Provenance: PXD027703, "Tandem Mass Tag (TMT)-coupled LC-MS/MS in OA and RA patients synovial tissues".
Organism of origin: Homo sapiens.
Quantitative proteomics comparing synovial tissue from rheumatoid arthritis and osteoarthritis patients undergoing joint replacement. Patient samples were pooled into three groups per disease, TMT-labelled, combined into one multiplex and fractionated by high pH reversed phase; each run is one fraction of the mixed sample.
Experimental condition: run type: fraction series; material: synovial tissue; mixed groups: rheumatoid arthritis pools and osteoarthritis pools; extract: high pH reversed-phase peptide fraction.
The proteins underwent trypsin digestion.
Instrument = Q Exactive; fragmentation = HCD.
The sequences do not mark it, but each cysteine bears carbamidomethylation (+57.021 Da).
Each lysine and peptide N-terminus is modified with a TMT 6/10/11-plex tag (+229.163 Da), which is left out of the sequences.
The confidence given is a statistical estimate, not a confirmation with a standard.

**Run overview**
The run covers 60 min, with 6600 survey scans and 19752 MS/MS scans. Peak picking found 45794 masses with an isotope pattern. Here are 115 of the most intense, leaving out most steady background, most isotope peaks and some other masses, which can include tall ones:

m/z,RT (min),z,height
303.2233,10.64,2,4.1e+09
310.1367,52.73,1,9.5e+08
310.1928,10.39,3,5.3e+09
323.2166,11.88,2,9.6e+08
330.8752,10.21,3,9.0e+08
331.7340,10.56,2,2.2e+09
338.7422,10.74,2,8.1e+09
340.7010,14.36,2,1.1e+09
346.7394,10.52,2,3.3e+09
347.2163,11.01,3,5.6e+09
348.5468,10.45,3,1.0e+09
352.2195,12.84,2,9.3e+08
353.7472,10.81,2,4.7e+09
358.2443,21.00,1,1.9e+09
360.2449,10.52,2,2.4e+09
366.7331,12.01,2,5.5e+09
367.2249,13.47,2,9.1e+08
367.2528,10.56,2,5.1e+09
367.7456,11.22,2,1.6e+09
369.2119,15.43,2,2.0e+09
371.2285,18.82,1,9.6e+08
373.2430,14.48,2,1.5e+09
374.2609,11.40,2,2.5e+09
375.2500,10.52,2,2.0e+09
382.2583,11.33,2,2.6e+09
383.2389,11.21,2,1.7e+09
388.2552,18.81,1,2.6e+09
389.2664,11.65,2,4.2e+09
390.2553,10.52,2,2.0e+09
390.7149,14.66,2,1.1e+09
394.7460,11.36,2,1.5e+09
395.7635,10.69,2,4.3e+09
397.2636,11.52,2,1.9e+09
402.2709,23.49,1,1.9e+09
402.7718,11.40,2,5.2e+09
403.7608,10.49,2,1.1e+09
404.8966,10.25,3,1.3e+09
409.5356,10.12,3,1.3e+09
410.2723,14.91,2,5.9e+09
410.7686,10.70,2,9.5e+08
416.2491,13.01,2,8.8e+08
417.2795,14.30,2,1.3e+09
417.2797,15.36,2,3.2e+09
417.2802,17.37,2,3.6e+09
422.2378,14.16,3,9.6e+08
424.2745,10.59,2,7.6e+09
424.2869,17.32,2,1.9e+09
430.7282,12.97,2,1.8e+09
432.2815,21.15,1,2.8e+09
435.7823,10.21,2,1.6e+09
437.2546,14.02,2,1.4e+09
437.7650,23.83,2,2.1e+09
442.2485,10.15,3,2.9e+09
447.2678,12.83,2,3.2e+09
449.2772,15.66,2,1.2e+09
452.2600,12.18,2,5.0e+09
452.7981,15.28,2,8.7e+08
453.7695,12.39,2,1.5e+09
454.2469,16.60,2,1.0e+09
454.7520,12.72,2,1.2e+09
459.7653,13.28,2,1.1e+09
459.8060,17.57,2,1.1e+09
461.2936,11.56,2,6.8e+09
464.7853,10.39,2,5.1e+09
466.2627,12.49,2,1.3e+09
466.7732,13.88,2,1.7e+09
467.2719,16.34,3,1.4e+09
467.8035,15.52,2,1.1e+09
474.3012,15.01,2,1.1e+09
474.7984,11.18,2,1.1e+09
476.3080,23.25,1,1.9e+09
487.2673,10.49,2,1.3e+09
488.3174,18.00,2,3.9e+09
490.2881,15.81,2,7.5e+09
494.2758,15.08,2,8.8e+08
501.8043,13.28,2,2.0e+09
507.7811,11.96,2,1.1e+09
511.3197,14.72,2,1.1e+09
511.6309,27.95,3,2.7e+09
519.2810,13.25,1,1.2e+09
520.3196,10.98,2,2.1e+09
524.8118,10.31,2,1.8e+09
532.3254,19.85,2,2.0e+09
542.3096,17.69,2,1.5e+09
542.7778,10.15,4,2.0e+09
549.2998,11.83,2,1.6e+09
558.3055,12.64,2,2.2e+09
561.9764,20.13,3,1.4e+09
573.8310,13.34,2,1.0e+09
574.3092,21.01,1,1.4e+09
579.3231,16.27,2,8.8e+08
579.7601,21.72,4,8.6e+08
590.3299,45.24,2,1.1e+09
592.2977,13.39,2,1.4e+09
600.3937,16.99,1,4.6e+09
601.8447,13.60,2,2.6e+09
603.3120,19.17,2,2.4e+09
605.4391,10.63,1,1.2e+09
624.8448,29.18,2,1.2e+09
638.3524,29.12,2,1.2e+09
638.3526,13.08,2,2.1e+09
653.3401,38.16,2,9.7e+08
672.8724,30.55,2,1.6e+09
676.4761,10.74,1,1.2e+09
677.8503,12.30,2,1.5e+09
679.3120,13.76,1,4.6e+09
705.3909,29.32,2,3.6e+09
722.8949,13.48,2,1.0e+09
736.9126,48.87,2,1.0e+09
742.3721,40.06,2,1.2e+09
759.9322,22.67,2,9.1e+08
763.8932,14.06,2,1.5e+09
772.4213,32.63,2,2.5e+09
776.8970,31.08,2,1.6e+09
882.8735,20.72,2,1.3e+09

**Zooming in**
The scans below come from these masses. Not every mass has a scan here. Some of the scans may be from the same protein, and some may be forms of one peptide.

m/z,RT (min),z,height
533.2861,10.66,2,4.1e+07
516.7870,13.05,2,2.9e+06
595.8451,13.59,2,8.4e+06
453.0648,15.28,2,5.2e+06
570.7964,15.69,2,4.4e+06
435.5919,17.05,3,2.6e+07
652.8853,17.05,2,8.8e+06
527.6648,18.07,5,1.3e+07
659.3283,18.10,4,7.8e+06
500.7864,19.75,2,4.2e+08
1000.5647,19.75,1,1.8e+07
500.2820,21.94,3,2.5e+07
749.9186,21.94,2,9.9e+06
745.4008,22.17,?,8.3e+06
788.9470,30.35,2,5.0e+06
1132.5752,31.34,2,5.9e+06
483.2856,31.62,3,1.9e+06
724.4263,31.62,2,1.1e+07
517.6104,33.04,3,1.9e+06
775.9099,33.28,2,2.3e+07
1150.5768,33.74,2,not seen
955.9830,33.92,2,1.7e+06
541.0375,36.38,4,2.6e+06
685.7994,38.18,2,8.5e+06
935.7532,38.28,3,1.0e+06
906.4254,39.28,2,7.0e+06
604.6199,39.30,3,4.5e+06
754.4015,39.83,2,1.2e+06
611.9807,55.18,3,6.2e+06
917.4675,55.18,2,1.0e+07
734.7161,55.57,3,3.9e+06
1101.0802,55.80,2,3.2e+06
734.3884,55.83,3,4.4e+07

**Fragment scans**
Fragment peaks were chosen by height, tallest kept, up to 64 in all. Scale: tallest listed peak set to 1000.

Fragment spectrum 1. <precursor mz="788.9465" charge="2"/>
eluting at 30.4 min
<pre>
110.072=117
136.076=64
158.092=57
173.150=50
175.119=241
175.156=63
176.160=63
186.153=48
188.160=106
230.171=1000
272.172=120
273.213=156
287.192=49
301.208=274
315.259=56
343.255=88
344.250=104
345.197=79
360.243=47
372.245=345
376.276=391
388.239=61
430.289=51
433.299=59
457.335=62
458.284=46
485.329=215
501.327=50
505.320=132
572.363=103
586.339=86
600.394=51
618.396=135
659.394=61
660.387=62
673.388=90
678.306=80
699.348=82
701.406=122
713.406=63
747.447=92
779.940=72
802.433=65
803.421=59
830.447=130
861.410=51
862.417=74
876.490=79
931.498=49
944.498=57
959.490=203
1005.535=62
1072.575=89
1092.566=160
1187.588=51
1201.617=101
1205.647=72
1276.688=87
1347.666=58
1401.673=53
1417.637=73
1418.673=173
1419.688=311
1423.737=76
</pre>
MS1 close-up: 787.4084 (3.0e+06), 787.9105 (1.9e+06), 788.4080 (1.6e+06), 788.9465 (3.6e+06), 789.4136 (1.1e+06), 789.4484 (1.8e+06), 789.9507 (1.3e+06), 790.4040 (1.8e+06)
Fragment matches: whole tag at 230.171; a1 at 273.213; b1 at 301.208; a2 at 344.250; b2 at 372.245; y1 at 376.276; a3 at 457.335; b3 at 485.329; y2 at 505.320; b4 at 572.363; y3-H2O at 600.394; b5 at 701.406; y4 at 747.447; precursor-H2O++ at 779.940; b6 at 830.447; y5 at 876.490; a7 at 931.498; b7 at 959.490; y6 at 1005.535; b8 at 1072.575; y7 at 1092.566; b9 at 1201.617; y8 at 1205.647; y9 at 1276.688
Sequence: AALSEEELEK (99%)
Protein: Eukaryotic translation initiation factor 4 gamma 1 (EIF4G1, Q04637)

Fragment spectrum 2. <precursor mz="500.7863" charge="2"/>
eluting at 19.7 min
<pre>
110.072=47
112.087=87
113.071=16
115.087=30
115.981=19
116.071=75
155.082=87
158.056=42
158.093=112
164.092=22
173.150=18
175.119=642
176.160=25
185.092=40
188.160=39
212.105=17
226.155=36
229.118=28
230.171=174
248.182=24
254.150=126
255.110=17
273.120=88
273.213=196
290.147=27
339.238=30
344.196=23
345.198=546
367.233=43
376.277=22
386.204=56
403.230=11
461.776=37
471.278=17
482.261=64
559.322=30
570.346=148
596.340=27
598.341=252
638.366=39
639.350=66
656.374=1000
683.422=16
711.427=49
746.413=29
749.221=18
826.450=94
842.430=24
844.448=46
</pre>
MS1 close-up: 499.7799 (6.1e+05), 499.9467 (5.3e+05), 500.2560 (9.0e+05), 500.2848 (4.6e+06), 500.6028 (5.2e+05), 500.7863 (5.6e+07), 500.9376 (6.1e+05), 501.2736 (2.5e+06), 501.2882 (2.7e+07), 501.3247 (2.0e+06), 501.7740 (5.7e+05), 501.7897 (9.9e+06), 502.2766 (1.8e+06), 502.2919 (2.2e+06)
Fragment matches: immonium R-NH3 at 112.087; internal-PG at 155.082; y1-NH3 at 158.093; y1 at 175.119; internal-LD at 229.118; whole tag at 230.171; internal-PGV at 254.150; y2-NH3 at 273.120; y2 at 290.147; b1 at 345.198; internal-PGVL at 367.233; y3-NH3 at 386.204; y3 at 403.230; a3 at 471.278; internal-PGVLD at 482.261; y5 at 559.322; a4 at 570.346; b4 at 598.341; y6-H2O at 638.366; y6-NH3 at 639.350; y6 at 656.374; b5 at 711.427; b6 at 826.450
Sequence: DPGVLDR (98%)
Protein: Protein S100-A11 (S100A11, P31949)

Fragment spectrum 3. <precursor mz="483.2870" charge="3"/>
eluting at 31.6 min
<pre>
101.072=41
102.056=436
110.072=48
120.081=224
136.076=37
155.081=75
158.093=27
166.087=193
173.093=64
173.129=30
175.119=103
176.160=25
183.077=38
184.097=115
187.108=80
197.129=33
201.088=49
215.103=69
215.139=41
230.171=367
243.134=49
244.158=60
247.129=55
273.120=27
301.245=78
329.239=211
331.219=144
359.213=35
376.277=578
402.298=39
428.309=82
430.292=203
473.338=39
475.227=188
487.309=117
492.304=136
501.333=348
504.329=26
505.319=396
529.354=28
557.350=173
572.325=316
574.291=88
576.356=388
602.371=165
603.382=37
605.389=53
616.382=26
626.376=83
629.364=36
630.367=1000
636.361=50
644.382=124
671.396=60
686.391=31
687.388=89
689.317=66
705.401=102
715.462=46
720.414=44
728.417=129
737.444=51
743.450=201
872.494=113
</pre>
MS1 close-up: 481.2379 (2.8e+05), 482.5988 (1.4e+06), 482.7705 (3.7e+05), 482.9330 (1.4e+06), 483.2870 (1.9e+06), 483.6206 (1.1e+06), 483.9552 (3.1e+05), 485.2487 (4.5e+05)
Fragment matches: immonium E at 102.056; internal-AE-CO at 173.093; internal-AE-H2O at 183.077; internal-AE at 201.088; internal-EL-CO at 215.139; whole tag at 230.171; internal-EL at 243.134; y2-H2O++ at 244.158; b1 at 331.219; y1 at 376.277; y2-H2O at 487.309; y2 at 505.319; y3 at 576.356; a4 at 602.371; b4 at 630.367; y4-H2O at 687.388; y4 at 705.401; b5 at 743.450; b6 at 872.494
Sequence: TVAELEAEK (99%)
Protein: NAD(P) transhydrogenase, mitochondrial (NNT, Q13423)

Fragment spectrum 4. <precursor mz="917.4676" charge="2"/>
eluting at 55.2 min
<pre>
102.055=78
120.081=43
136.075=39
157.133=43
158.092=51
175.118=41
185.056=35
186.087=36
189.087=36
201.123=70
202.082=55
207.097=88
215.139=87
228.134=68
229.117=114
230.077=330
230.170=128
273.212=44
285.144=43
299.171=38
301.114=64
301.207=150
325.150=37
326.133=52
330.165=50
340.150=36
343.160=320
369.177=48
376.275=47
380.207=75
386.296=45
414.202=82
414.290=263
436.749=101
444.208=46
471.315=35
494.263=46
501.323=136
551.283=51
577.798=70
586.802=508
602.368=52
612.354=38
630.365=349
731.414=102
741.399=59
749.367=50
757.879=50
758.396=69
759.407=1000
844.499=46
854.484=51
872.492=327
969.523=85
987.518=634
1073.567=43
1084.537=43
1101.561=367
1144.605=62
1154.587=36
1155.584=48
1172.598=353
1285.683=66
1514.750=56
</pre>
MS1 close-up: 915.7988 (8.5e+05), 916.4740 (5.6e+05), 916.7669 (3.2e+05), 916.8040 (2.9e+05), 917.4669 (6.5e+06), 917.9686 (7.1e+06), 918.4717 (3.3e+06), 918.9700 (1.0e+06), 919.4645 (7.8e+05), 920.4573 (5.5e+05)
Fragment matches: immonium E at 102.055; internal-NA-CO at 158.092; internal-NA at 186.087; y2-H2O at 189.087; internal-IS at 201.123; internal-DN-CO at 202.082; y2 at 207.097; internal-IT at 215.139; internal-LN at 228.134; internal-LD at 229.117; internal-DN at 230.077; whole tag at 230.170; a1 at 273.212; internal-NAL at 299.171; internal-DNA at 301.114; b1 at 301.207; internal-ISE at 330.165; internal-LDN at 343.160; a2 at 386.296; b2 at 414.290; internal-NDIT at 444.208; b3 at 501.323; a4 at 602.368; b4-H2O at 612.354; b4 at 630.365; a5 at 731.414; b5-H2O at 741.399; b5 at 759.407; a6 at 844.499; b6-H2O at 854.484; b6 at 872.492; b7 at 987.518; a8 at 1073.567; b8-NH3 at 1084.537; b8 at 1101.561; a9 at 1144.605; b9-H2O at 1154.587; b9-H2O 13C at 1155.584; b9 at 1172.598; b10 at 1285.683; b12 at 1514.750
Sequence: AISEELDNALNDITS (99%)
Protein: Tropomyosin beta chain (TPM2, P07951)

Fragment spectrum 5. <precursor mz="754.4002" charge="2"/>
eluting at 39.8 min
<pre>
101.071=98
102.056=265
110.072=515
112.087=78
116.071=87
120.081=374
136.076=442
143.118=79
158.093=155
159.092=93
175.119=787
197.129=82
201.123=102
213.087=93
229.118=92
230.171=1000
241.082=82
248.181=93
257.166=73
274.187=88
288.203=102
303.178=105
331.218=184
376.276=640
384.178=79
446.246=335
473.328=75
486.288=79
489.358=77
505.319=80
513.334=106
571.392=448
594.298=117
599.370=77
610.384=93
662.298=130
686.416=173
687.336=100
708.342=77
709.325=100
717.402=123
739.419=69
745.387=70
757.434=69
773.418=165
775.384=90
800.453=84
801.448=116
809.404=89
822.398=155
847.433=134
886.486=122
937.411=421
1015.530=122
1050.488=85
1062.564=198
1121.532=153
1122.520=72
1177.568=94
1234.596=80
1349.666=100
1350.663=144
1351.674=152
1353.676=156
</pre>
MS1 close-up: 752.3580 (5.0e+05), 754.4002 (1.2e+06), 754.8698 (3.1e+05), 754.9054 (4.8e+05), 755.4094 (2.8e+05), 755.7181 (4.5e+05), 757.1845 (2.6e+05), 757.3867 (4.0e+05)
Fragment matches: immonium R-NH3 at 112.087; immonium F at 120.081; y1-NH3 at 158.093; y1 at 175.119; whole tag at 230.171; y2 at 274.187; b1 at 331.218; b2 at 446.246; y5 at 571.392; y6 at 686.416; b4 at 708.342; precursor-H2O++ at 745.387; y7 at 800.453; b5 at 822.398; b6 at 937.411; b7 at 1050.488; y9 at 1062.564; b8 at 1121.532; y10 at 1177.568; b9 at 1234.596
Sequence: TN[Deamidated]FDNDIALVR (99%)
Protein: Complement C1s subcomponent (C1S, P09871)

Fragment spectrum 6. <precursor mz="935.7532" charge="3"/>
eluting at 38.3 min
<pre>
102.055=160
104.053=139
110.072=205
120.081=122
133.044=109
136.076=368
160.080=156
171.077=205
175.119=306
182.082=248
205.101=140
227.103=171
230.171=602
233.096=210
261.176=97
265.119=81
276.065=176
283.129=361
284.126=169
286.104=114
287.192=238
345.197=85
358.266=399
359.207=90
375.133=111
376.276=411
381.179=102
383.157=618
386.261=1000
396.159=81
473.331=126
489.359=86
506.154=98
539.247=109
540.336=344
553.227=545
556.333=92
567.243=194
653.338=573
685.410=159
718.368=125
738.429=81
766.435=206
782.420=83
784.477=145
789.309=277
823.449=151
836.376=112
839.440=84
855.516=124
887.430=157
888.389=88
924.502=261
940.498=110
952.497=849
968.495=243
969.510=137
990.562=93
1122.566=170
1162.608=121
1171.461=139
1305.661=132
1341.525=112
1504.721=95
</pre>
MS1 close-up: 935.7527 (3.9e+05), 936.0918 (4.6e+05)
Fragment matches: none
Sequence: no confident match

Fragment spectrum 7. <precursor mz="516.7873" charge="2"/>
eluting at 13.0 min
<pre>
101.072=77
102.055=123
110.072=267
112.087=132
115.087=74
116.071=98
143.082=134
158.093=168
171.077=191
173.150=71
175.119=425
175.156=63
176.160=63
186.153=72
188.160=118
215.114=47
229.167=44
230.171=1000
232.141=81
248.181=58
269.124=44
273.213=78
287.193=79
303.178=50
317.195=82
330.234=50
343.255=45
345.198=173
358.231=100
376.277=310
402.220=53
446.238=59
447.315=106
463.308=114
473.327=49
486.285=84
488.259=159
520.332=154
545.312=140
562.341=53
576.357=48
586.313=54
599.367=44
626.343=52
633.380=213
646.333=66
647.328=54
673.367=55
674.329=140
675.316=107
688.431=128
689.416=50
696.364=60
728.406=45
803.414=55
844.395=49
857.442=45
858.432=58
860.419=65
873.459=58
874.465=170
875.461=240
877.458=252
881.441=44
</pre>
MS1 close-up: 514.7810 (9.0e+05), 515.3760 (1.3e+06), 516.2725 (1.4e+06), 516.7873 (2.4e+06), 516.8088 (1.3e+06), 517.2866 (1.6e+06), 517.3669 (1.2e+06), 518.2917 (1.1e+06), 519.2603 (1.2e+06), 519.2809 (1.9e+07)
Fragment matches: immonium Q at 101.072; immonium R-NH3 at 112.087; y1-NH3 at 158.093; y1 at 175.119; whole tag at 230.171; y2 at 303.178; b1 at 343.255; y4 at 488.259; b3 at 545.312; b4 at 673.367
Sequence: ISDQGQR (90%)
Protein: Huntingtin-interacting protein 1 (HIP1, O00291)

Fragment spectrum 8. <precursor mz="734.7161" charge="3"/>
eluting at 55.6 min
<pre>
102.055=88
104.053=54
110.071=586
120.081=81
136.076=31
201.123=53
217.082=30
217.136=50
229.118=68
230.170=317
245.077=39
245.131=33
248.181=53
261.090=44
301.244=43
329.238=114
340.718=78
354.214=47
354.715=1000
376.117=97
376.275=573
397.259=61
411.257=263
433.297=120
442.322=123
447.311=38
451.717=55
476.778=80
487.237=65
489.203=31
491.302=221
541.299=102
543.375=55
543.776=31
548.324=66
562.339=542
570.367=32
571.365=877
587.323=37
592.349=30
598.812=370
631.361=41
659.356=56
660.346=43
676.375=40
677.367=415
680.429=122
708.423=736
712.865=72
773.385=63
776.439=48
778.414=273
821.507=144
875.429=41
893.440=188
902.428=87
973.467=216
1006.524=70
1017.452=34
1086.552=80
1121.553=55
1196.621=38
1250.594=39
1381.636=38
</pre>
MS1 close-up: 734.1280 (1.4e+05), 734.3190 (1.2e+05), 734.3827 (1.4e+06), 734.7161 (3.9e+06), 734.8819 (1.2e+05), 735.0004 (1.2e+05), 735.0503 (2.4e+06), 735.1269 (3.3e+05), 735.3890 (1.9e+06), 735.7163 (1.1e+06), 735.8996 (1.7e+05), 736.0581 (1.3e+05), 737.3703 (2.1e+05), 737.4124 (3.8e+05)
Fragment matches: immonium E at 102.055; immonium M at 104.053; immonium H at 110.071; internal-DL-CO at 201.123; internal-DT at 217.082; internal-IM-CO at 217.136; internal-DL at 229.118; whole tag at 230.170; internal-ED at 245.077; internal-IM at 245.131; internal-ME at 261.090; a1 at 301.244; b1 at 329.238; b4++ at 354.715; internal-MED at 376.117; y1 at 376.275; b5++ at 411.257; b2 at 442.322; b6++ at 476.778; internal-IMED at 489.203; y2 at 491.302; b7++ at 541.299; a3 at 543.375; y3 at 562.339; b3 at 571.365; b8++ at 598.812; y4-H2O at 659.356; y4 at 677.367; a4 at 680.429; b4 at 708.423; b10++ at 712.865; y5 at 778.414; b5 at 821.507; y6-H2O at 875.429; y6 at 893.440; y7 at 1006.524; y8 at 1121.553; b8 at 1196.621; y9 at 1250.594; y10 at 1381.636
Sequence: VIEHIMEDLDTN[Deamidated]ADK (98%)
Protein: Protein S100-A9 (S100A9, P06702)

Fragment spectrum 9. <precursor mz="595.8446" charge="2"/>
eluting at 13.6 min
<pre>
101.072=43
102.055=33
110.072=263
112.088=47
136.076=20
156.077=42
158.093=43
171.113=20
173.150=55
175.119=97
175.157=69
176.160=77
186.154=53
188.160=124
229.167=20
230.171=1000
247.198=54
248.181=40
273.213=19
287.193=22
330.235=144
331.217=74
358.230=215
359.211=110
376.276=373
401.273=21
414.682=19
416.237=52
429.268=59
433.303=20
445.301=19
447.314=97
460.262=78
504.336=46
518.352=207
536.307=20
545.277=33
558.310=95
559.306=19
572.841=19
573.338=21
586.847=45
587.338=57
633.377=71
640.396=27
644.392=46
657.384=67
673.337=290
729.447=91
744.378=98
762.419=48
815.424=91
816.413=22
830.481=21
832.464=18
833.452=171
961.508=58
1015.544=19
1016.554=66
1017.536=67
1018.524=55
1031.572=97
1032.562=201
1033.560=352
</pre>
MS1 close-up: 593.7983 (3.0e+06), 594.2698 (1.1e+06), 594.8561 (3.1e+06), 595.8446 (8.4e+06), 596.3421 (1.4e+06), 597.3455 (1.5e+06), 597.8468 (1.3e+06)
Fragment matches: immonium Q at 101.072; immonium E at 102.055; whole tag at 230.171; a1 at 330.235; b1 at 358.230; y1 at 376.276; a2 at 401.273; b2 at 429.268; y2 at 447.314; y3 at 518.352; b3 at 558.310; precursor-NH3++ at 587.338; y4 at 633.377; b4 at 673.337; b5 at 744.378; y5 at 762.419; y6 at 833.452
Sequence: QAEDAAK (99%)
Protein: SUMO-activating enzyme subunit 2 (UBA2, Q9UBT2)

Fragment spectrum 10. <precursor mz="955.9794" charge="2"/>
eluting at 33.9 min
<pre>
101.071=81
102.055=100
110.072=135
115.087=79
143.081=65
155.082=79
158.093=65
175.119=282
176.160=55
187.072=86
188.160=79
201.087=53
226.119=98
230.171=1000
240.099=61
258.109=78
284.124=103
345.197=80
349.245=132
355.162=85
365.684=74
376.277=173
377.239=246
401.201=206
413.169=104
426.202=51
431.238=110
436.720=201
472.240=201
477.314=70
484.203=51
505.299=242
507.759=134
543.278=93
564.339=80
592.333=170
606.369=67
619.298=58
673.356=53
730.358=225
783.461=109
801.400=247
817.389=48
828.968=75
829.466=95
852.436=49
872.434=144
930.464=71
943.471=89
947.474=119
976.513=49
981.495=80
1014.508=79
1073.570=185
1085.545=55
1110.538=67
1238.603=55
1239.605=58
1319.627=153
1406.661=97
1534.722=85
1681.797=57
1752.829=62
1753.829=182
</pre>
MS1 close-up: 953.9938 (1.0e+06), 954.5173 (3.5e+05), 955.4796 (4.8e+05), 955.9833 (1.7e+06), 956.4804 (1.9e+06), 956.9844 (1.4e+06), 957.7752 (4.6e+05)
Fragment matches: immonium Q at 101.071; immonium E at 102.055; y1-NH3 at 158.093; y1 at 175.119; whole tag at 230.171; a1 at 349.245; b1 at 377.239; y3 at 431.238; b2 at 505.299; a3 at 564.339; b3 at 592.333; y5 at 673.356; b5 at 852.436; y7 at 930.464; precursor-NH3++ at 947.474; b6 at 981.495; b7 at 1110.538; b8 at 1238.603; b8 13C at 1239.605; y10 at 1319.627; y11 at 1406.661; y12 at 1534.722
Sequence: FQSPYEEQLEQQR (99%)
Protein: Golgi integral membrane protein 4 (GOLIM4, O00461)

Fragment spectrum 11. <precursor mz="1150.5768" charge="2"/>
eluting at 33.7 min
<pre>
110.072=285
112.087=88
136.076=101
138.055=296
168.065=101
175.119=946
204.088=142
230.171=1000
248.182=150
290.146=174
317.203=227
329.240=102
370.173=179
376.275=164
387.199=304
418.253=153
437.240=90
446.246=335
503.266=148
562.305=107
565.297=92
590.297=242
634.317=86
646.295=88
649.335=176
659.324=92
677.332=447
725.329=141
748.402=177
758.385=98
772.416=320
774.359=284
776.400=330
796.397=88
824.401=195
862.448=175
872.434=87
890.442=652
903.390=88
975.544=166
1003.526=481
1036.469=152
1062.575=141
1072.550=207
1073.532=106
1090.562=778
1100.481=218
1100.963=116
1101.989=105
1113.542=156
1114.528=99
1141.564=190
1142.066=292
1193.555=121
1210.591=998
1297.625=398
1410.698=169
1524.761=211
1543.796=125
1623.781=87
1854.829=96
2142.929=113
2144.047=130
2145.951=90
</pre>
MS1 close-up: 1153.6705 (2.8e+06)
Fragment matches: immonium R-NH3 at 112.087; y1 at 175.119; whole tag at 230.171; y2 at 290.146; b1 at 317.203; y3-NH3 at 370.173; y3 at 387.199; a2 at 418.253; internal-PPLE at 437.240; b2 at 446.246; b3 at 503.266; a4 at 562.305; internal-PPLEQ at 565.297; b4 at 590.297; y5 at 646.295; a5 at 649.335; b5-H2O at 659.324; b5 at 677.332; internal-PPLEQC at 725.329; a6 at 748.402; b6-H2O at 758.385; y6 at 774.359; b6 at 776.400; a7 at 862.448; b7-H2O at 872.434; b7 at 890.442; y7 at 903.390; b8 at 1003.526; b9-H2O at 1072.550; b9-NH3 at 1073.532; b9 at 1090.562; y9 at 1113.542; precursor-H2O++ at 1141.564; precursor-NH3++ at 1142.066; y10-NH3 at 1193.555; y10 at 1210.591; y11 at 1297.625; y12 at 1410.698; y13 at 1524.761
Sequence: SEGSSVNLSPPLEQCVPDR (99%)
Protein: Prothrombin (F2, P00734)

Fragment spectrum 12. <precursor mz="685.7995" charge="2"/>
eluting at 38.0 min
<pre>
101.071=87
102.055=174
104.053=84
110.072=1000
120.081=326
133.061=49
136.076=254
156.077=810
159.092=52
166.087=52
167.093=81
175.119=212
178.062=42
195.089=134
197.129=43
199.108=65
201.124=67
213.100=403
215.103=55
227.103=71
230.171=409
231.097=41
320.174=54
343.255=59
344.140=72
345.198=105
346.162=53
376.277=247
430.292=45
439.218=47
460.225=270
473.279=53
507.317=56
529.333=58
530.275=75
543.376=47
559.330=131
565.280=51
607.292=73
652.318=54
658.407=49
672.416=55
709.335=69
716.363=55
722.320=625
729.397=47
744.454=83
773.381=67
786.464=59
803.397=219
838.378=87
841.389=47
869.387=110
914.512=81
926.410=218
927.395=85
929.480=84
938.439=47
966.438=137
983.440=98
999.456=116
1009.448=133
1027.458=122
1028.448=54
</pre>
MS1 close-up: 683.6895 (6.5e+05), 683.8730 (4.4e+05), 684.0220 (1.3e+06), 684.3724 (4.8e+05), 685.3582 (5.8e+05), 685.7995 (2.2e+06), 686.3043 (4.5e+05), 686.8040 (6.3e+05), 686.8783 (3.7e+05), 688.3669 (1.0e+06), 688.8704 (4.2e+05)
Fragment matches: immonium M at 104.053; immonium H at 110.072; immonium F at 120.081; y1 at 156.077; y2-H2O at 195.089; y2 at 213.100; whole tag at 230.171; y3 at 344.140; b1 at 345.198; b2 at 460.225; b3 at 607.292; b4 at 722.320; a5 at 841.389; b5 at 869.387; b6 at 926.410; b7-H2O at 1009.448; b7 at 1027.458
Sequence: DDFDFGTMGH (99%)
Protein: NAD(P) transhydrogenase, mitochondrial (NNT, Q13423)

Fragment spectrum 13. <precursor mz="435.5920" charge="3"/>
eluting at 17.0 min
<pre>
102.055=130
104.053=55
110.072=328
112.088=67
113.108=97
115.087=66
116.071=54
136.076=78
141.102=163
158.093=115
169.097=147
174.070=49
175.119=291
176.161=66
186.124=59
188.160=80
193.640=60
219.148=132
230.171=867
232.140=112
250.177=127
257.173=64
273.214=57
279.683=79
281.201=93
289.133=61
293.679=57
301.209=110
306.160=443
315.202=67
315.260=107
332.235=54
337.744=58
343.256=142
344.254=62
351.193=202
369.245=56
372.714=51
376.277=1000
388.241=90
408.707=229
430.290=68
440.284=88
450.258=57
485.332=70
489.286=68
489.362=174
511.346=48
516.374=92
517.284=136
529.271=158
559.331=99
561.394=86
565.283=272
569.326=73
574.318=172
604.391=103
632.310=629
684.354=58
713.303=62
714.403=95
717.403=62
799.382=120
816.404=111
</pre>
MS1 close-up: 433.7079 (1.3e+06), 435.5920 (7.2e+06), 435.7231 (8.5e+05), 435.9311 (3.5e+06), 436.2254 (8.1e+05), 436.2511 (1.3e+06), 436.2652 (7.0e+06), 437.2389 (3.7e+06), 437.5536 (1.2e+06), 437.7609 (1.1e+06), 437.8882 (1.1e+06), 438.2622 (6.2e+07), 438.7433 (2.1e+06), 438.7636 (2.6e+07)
Fragment matches: immonium E at 102.055; immonium R-NH3 at 112.088; b1++ at 193.640; whole tag at 230.171; b3++ at 293.679; b4++ at 351.193; y1 at 376.277; b5++ at 408.707; b2-NH3 at 440.284; y2 at 489.362; b3-NH3 at 569.326; y3 at 604.391; b4-NH3 at 684.354; b5-NH3 at 799.382; b5 at 816.404
Sequence: RAEDDLK (95%)
Protein: Troponin T, fast skeletal muscle (TNNT3, P45378)

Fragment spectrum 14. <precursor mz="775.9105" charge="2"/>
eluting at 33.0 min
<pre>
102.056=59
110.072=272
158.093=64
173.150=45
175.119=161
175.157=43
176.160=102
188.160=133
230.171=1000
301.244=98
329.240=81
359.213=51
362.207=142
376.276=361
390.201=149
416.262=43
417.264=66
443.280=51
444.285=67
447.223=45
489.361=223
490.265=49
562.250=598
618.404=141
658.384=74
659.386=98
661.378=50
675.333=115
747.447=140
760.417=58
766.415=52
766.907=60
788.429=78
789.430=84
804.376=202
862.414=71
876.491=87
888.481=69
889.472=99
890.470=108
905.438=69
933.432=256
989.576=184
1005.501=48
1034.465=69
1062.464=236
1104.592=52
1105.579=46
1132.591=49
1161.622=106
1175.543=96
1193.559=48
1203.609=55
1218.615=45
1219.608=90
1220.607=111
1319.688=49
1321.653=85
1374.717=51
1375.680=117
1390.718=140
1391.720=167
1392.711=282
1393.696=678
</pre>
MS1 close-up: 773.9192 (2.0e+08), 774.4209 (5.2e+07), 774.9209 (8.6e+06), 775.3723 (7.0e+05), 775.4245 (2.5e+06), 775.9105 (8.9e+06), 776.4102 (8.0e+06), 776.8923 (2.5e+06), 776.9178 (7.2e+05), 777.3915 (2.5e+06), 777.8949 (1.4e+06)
Fragment matches: immonium E at 102.056; whole tag at 230.171; a1 at 362.207; y1 at 376.276; b1 at 390.201; b2 at 447.223; y2 at 489.361; b3 at 562.250; y3 at 618.404; b4 at 675.333; y4 at 747.447; precursor-H2O++ at 766.907; b5 at 804.376; y5 at 876.491; y6 at 989.576; a7 at 1034.465; b7 at 1062.464; y7 at 1104.592; y8 at 1161.622; b8 at 1175.543
Sequence: CGDLEEELK (99%)
Protein: Tropomyosin beta chain (TPM2, P07951) (or a close relative)

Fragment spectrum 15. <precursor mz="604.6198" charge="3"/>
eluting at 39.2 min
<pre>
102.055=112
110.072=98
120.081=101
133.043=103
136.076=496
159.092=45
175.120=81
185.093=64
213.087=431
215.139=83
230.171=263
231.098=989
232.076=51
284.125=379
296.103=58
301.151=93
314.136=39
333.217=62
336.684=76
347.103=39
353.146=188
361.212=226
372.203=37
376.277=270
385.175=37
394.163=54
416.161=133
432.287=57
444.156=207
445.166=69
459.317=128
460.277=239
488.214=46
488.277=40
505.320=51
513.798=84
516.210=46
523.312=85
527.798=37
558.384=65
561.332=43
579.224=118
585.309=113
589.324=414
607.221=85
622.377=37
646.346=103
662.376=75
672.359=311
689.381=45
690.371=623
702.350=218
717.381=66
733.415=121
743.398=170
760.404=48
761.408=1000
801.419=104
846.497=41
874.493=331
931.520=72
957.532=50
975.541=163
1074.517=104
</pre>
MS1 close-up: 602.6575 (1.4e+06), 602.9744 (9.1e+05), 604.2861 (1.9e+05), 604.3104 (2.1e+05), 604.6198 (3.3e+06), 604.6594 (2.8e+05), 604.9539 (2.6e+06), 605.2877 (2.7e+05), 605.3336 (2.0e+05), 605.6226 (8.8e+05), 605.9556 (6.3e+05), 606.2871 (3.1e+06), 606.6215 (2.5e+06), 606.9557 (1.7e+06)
Fragment matches: immonium E at 102.055; immonium C(cam) at 133.043; immonium Y at 136.076; y2-H2O at 213.087; internal-LT at 215.139; whole tag at 230.171; y2 at 231.098; internal-AC at 232.076; internal-PDA at 284.125; internal-TPD at 314.136; a1 at 333.217; internal-DAC at 347.103; b1 at 361.212; internal-TPDA at 385.175; y3 at 394.163; a2 at 432.287; internal-PDAC at 444.156; b2 at 460.277; a3 at 561.332; b3 at 589.324; y5-H2O at 607.221; a4 at 662.376; b4-H2O at 672.359; b4 at 690.371; a5 at 733.415; b5-H2O at 743.398; b5 at 761.408; a6 at 846.497; b6 at 874.493; b7-H2O at 957.532; b7 at 975.541
Sequence: MVETALTPDACYPD (99%)
Protein: Immunoglobulin J chain (JCHAIN, P01591)

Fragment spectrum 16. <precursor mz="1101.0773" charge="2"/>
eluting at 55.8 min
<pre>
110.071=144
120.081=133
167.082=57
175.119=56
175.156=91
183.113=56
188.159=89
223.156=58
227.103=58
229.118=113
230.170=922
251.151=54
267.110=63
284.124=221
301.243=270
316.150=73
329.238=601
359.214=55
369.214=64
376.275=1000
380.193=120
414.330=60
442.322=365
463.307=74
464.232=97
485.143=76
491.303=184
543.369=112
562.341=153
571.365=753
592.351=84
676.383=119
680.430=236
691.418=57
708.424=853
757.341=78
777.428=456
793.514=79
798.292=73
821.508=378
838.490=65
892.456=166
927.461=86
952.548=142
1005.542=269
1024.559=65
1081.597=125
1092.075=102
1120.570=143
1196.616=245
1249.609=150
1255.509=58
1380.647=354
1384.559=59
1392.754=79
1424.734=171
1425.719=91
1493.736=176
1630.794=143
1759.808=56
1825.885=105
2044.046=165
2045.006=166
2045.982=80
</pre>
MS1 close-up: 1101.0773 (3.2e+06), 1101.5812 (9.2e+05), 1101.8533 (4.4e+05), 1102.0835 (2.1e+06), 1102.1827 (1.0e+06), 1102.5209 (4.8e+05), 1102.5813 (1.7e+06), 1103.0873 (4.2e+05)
Against scan 8, the neutral mass is about 0.99 Da lighter. Shared peaks include that scan's b2, b3, b4, b5, b8, y1, y2 and y3. Moved by the same mass: that scan's y4 to 676.383, y5 to 777.428, y6 to 892.456, y7 to 1005.542, y8 to 1120.570.
Fragment matches: immonium H at 110.071; internal-HI-CO at 223.156; internal-DL at 229.118; whole tag at 230.170; internal-HI at 251.151; internal-EH at 267.110; a1 at 301.243; b1 at 329.238; y1 at 376.275; internal-IEH at 380.193; a2 at 414.330; b2 at 442.322; y2 at 491.303; a3 at 543.369; y3 at 562.341; b3 at 571.365; y4 at 676.383; a4 at 680.430; b4 at 708.424; y5 at 777.428; a5 at 793.514; b5 at 821.508; y6 at 892.456; b6 at 952.548; y7 at 1005.542; b7 at 1081.597; precursor-H2O++ at 1092.075; y8 at 1120.570; b8 at 1196.616; y9 at 1249.609; y10 at 1380.647; b10 at 1424.734; y11 at 1493.736; y12 at 1630.794; b14 at 1825.885
Sequence: VIEHIMEDLDTNADK (99%)
Protein: Protein S100-A9 (S100A9, P06702)

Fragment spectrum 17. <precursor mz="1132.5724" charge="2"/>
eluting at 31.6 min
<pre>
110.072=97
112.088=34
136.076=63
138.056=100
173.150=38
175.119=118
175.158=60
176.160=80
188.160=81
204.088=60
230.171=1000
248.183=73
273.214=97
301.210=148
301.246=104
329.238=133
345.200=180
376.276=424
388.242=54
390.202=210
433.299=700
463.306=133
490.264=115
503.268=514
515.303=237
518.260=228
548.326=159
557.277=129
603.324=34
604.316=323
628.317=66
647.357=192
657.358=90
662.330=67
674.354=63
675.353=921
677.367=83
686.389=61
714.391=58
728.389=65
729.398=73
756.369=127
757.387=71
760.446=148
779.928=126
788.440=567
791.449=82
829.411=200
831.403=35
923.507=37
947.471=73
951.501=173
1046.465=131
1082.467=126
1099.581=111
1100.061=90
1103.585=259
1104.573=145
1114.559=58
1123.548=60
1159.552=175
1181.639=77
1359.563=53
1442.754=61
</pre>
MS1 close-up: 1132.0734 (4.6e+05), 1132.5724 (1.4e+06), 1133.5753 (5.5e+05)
Fragment matches: whole tag at 230.171; y1 at 376.276; b1 at 390.202; y2 at 433.299; a2 at 490.264; b2 at 518.260; y3 at 548.326; y4 at 677.367; a4 at 686.389; b4 at 714.391; b5 at 829.411; b7 at 1046.465; y8 at 1103.585; b8 at 1159.552
Sequence: CQPVDCGIPESIEN[Deamidated]GK isolated at M+2 (90%)
Protein: Complement C1s subcomponent (C1S, P09871)

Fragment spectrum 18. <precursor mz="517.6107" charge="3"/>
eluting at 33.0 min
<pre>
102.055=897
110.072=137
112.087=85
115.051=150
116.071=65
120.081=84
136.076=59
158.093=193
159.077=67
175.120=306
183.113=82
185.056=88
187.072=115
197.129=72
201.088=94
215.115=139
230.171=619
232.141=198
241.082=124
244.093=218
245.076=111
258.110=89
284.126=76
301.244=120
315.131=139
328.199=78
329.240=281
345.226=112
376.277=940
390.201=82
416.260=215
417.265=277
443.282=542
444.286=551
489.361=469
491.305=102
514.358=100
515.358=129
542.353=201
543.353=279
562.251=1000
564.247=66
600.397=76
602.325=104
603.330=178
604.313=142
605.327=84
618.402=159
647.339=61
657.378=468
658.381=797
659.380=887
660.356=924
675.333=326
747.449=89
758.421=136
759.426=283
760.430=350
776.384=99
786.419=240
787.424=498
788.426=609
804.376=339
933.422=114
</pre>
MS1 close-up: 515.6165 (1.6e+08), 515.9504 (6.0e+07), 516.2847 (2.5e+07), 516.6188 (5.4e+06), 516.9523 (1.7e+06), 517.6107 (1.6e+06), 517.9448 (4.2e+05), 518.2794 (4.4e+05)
Same neutral mass as scan 14, at another charge and at about the same time. Shared peaks include scan 14's b1, b3, b4, b5, y1, y2, y3 and y4.
Fragment matches: immonium E at 102.055; whole tag at 230.171; y1 at 376.277; b1 at 390.201; y2 at 489.361; b3 at 562.251; y3-H2O at 600.397; y3 at 618.402; a4 at 647.339; b4 at 675.333; y4 at 747.449; a5 at 776.384; b5 at 804.376; b6 at 933.422
Sequence: CGDLEEELK (99%)
Protein: Tropomyosin beta chain (TPM2, P07951) (or a close relative)

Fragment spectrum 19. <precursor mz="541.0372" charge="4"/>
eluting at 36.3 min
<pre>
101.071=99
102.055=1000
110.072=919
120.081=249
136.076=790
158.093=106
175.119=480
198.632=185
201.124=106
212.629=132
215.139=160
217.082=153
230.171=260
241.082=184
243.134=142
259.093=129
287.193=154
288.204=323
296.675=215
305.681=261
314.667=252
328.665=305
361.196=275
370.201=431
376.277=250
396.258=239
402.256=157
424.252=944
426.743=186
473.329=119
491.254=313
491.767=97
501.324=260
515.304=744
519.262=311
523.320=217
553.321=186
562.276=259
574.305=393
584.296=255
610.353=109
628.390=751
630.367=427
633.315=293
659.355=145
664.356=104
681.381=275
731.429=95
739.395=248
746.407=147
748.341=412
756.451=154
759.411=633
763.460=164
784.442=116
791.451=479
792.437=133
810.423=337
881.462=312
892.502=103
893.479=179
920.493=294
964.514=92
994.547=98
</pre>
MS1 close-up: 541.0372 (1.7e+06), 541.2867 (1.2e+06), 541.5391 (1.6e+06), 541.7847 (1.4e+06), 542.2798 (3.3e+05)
Fragment matches: immonium Q at 101.071; immonium E at 102.055; immonium H at 110.072; y1-NH3 at 158.093; y1 at 175.119; b2++ at 212.629; whole tag at 230.171; b1 at 287.193; y2 at 288.204; b4-H2O++ at 296.675; b4++ at 305.681; b5-H2O++ at 361.196; b5++ at 370.201; a2 at 396.258; b2 at 424.252; b6++ at 426.743; b3 at 523.320; y4 at 553.321; b9++ at 584.296; b4 at 610.353; y5-NH3 at 664.356; y5 at 681.381; b5 at 739.395; y6 at 810.423; y7 at 881.462; y8 at 994.547
Sequence: GHVSELEADLAEQQHLR (99%)
Protein: Huntingtin-interacting protein 1 (HIP1, O00291)

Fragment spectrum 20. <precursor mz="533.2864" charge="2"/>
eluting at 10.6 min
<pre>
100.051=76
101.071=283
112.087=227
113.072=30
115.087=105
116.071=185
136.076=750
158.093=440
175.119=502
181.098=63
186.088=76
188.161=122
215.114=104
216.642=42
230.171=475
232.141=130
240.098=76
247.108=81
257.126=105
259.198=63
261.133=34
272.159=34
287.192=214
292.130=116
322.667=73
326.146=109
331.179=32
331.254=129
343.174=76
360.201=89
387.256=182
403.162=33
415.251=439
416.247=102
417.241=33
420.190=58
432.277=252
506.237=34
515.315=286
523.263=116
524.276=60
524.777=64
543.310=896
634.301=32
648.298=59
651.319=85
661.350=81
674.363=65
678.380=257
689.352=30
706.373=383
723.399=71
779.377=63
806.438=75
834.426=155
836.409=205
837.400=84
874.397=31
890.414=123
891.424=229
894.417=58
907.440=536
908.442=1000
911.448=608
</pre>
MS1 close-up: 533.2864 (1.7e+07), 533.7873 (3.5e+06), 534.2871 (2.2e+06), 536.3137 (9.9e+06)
Fragment matches: immonium Q at 101.071; immonium R-NH3 at 112.087; immonium Y at 136.076; y1-NH3 at 158.093; y1 at 175.119; internal-QG at 186.088; y2-NH3 at 215.114; whole tag at 230.171; y2 at 232.141; internal-QQ at 257.126; a1 at 259.198; b1 at 287.192; internal-QY at 292.130; y3-NH3 at 343.174; y3 at 360.201; a2 at 387.256; b2 at 415.251; internal-QQY at 420.190; y4-NH3 at 506.237; a3 at 515.315; y4 at 523.263; precursor-H2O++ at 524.276; precursor-NH3++ at 524.777; b3 at 543.310; y5-NH3 at 634.301; y5 at 651.319; a4 at 678.380; b4-NH3 at 689.352; b4 at 706.373; y6 at 779.377; a5 at 806.438; b5 at 834.426
Sequence: GQQYQGR (99%)
Protein: Prothrombin (F2, P00734)

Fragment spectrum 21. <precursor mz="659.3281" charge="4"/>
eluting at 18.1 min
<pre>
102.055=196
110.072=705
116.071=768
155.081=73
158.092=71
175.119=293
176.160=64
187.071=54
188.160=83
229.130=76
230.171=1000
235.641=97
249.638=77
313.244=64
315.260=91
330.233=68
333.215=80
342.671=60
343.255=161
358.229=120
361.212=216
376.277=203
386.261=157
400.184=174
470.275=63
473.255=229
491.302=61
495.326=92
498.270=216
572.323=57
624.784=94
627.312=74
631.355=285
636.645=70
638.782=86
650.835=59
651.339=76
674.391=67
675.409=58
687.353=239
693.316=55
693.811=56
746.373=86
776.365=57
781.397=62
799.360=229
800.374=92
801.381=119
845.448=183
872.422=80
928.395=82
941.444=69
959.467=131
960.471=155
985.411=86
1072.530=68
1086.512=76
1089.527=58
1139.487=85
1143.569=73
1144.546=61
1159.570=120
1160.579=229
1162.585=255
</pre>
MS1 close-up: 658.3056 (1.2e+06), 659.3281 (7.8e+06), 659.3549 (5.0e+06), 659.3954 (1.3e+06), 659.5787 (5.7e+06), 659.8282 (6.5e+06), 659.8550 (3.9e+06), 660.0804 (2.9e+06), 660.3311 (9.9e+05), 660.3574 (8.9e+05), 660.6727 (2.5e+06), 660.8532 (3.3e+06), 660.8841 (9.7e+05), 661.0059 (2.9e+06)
Fragment matches: immonium E at 102.055; immonium H at 110.072; y1 at 116.071; whole tag at 230.171; b2++ at 249.638; a1 at 333.215; b4++ at 342.671; b1 at 361.212; b5++ at 400.184; a2 at 470.275; b2 at 498.270; b3 at 627.312; b13+++ at 636.645; b10++ at 638.782; b5 at 799.360; b6 at 928.395; b9 at 1139.487
Sequence: MHEGDEGPGHHHKPGLGEGTP (99%)
Protein: Protein S100-A9 (S100A9, P06702)

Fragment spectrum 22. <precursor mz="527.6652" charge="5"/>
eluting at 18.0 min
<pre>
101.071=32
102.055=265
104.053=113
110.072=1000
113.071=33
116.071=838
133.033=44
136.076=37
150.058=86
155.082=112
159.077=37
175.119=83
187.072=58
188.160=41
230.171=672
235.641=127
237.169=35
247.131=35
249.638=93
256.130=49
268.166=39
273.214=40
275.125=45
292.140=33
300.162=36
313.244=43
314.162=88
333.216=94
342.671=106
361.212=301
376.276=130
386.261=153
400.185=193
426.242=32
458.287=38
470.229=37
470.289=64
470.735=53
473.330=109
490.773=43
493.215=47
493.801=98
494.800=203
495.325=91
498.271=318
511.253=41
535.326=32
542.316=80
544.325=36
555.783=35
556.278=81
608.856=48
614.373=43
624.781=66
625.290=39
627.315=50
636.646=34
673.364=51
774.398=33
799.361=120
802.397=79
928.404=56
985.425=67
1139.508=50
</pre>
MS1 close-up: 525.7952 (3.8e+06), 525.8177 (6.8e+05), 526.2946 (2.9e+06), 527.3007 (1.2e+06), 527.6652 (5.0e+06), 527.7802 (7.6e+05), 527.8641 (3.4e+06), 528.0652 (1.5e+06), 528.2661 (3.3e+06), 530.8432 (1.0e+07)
The same neutral mass as scan 21, in a different charge state and at about the same time. Recurring here: scan 21's b3, b4++, b5, b5++, b6, b9, b13+++ and y1.
Fragment matches: immonium E at 102.055; immonium M at 104.053; immonium H at 110.072; y1 at 116.071; internal-GP at 155.082; internal-GT at 159.077; internal-EG at 187.072; whole tag at 230.171; internal-HH-CO at 247.131; b2++ at 249.638; y3-H2O at 256.130; internal-PGL at 268.166; internal-HH at 275.125; internal-PGH at 292.140; b3++ at 314.162; a1 at 333.216; b4++ at 342.671; b1 at 361.212; b5++ at 400.185; b7++ at 493.215; internal-HK at 495.325; b2 at 498.271; internal-PGLGEG at 511.253; b3 at 627.315; b13+++ at 636.646; b5 at 799.361; b6 at 928.404; b7 at 985.425; b9 at 1139.508
Sequence: MHEGDEGPGHHHKPGLGEGTP (99%)
Protein: Protein S100-A9 (S100A9, P06702)

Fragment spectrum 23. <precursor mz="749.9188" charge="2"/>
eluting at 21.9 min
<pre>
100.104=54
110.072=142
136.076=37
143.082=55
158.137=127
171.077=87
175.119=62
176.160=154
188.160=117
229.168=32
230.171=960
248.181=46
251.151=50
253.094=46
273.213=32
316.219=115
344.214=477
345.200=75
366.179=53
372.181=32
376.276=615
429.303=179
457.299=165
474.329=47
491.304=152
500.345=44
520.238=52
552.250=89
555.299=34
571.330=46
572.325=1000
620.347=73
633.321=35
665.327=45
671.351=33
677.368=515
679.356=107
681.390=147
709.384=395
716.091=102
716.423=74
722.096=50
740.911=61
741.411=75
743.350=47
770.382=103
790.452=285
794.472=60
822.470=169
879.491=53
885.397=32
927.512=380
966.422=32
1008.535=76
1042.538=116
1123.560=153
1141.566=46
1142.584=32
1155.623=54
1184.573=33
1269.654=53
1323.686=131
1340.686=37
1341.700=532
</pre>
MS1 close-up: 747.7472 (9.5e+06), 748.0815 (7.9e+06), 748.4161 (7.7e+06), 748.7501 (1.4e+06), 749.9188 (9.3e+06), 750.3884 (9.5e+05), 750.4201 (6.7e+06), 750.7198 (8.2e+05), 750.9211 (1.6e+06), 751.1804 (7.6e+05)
Fragment matches: immonium H at 110.072; whole tag at 230.171; internal-HL at 251.151; internal-DH at 253.094; a1 at 316.219; b1 at 344.214; internal-IDH at 366.179; y1 at 376.276; a2 at 429.303; b2 at 457.299; y2 at 491.304; b3-NH3 at 555.299; b3 at 572.325; y3 at 620.347; y4 at 677.368; a4 at 681.390; b4 at 709.384; precursor-H2O++ at 740.911; precursor-NH3++ at 741.411; y5 at 790.452; a5 at 794.472; b5 at 822.470; b6 at 879.491; y6 at 927.512; b7 at 1008.535; y7 at 1042.538; b8 at 1123.560; y8 at 1155.623
Sequence: NIDHLGEDK (99%)
Protein: Troponin T, fast skeletal muscle (TNNT3, P45378)

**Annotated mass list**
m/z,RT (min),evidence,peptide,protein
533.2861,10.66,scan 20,GQQYQGR,F2
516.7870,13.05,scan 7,ISDQGQR,HIP1
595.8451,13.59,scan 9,QAEDAAK,UBA2
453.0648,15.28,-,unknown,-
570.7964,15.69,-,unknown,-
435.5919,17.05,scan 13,RAEDDLK,TNNT3
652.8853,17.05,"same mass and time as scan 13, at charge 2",RAEDDLK,TNNT3
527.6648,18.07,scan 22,MHEGDEGPGHHHKPGLGEGTP,S100A9
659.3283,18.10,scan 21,MHEGDEGPGHHHKPGLGEGTP,S100A9
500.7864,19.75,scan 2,DPGVLDR,S100A11
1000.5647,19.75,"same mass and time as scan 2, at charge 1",DPGVLDR,S100A11
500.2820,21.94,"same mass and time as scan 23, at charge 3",NIDHLGEDK,TNNT3
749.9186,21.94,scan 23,NIDHLGEDK,TNNT3
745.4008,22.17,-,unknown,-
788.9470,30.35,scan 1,AALSEEELEK,EIF4G1
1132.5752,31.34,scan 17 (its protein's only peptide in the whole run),CQPVDCGIPESIEN[Deamidated]GK isolated at M+2,C1S (rests on one peptide)
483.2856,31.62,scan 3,TVAELEAEK,NNT
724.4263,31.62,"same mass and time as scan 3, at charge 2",TVAELEAEK,NNT
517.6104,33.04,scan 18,CGDLEEELK,TPM2 (or a close relative)
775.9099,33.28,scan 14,CGDLEEELK,TPM2 (or a close relative)
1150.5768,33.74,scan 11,SEGSSVNLSPPLEQCVPDR,F2
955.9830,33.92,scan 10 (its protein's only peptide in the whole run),FQSPYEEQLEQQR,GOLIM4 (rests on one peptide)
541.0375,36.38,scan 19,GHVSELEADLAEQQHLR,HIP1
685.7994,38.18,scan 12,DDFDFGTMGH,NNT
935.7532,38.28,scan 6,unknown,-
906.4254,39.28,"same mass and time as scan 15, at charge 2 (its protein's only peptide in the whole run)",MVETALTPDACYPD,JCHAIN (rests on one peptide)
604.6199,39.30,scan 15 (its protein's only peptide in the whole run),MVETALTPDACYPD,JCHAIN (rests on one peptide)
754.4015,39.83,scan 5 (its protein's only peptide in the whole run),TN[Deamidated]FDNDIALVR,C1S (rests on one peptide)
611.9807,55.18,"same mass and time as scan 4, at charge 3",AISEELDNALNDITS,TPM2
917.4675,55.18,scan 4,AISEELDNALNDITS,TPM2
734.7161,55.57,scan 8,VIEHIMEDLDTN[Deamidated]ADK,S100A9
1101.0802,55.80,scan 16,VIEHIMEDLDTNADK,S100A9
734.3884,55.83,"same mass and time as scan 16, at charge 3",VIEHIMEDLDTNADK,S100A9

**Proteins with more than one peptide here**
- Scans 3 and 12: 2 peptides of NAD(P) transhydrogenase, mitochondrial (NNT, Q13423). These scans cover residues 412-421 and 454-462 of its 1086 residues.
- Scans 4, 14 and 18: 2 peptides of Tropomyosin beta chain (TPM2, P07951). These scans cover residues 190-198 and 269-283 of its 284 residues. 1 of the peptides could also come from a close relative.
- Scans 5 and 17: 2 peptides of Complement C1s subcomponent (C1S, P09871). These scans cover residues 354-369 and 524-534 of its 688 residues.
- Scans 7 and 19: 2 peptides of Huntingtin-interacting protein 1 (HIP1, O00291). These scans cover residues 407-423 and 520-526 of its 1037 residues.
- Scans 8, 16, 21 and 22: 2 peptides of Protein S100-A9 (S100A9, P06702). These scans cover residues 58-72 and 94-114 of its 114 residues.
- Scans 11 and 20: 2 peptides of Prothrombin (F2, P00734). These scans cover residues 199-224 of its 622 residues.
- Scans 13 and 23: 2 peptides of Troponin T, fast skeletal muscle (TNNT3, P45378). These scans cover residues 147-153 and 198-206 of its 269 residues.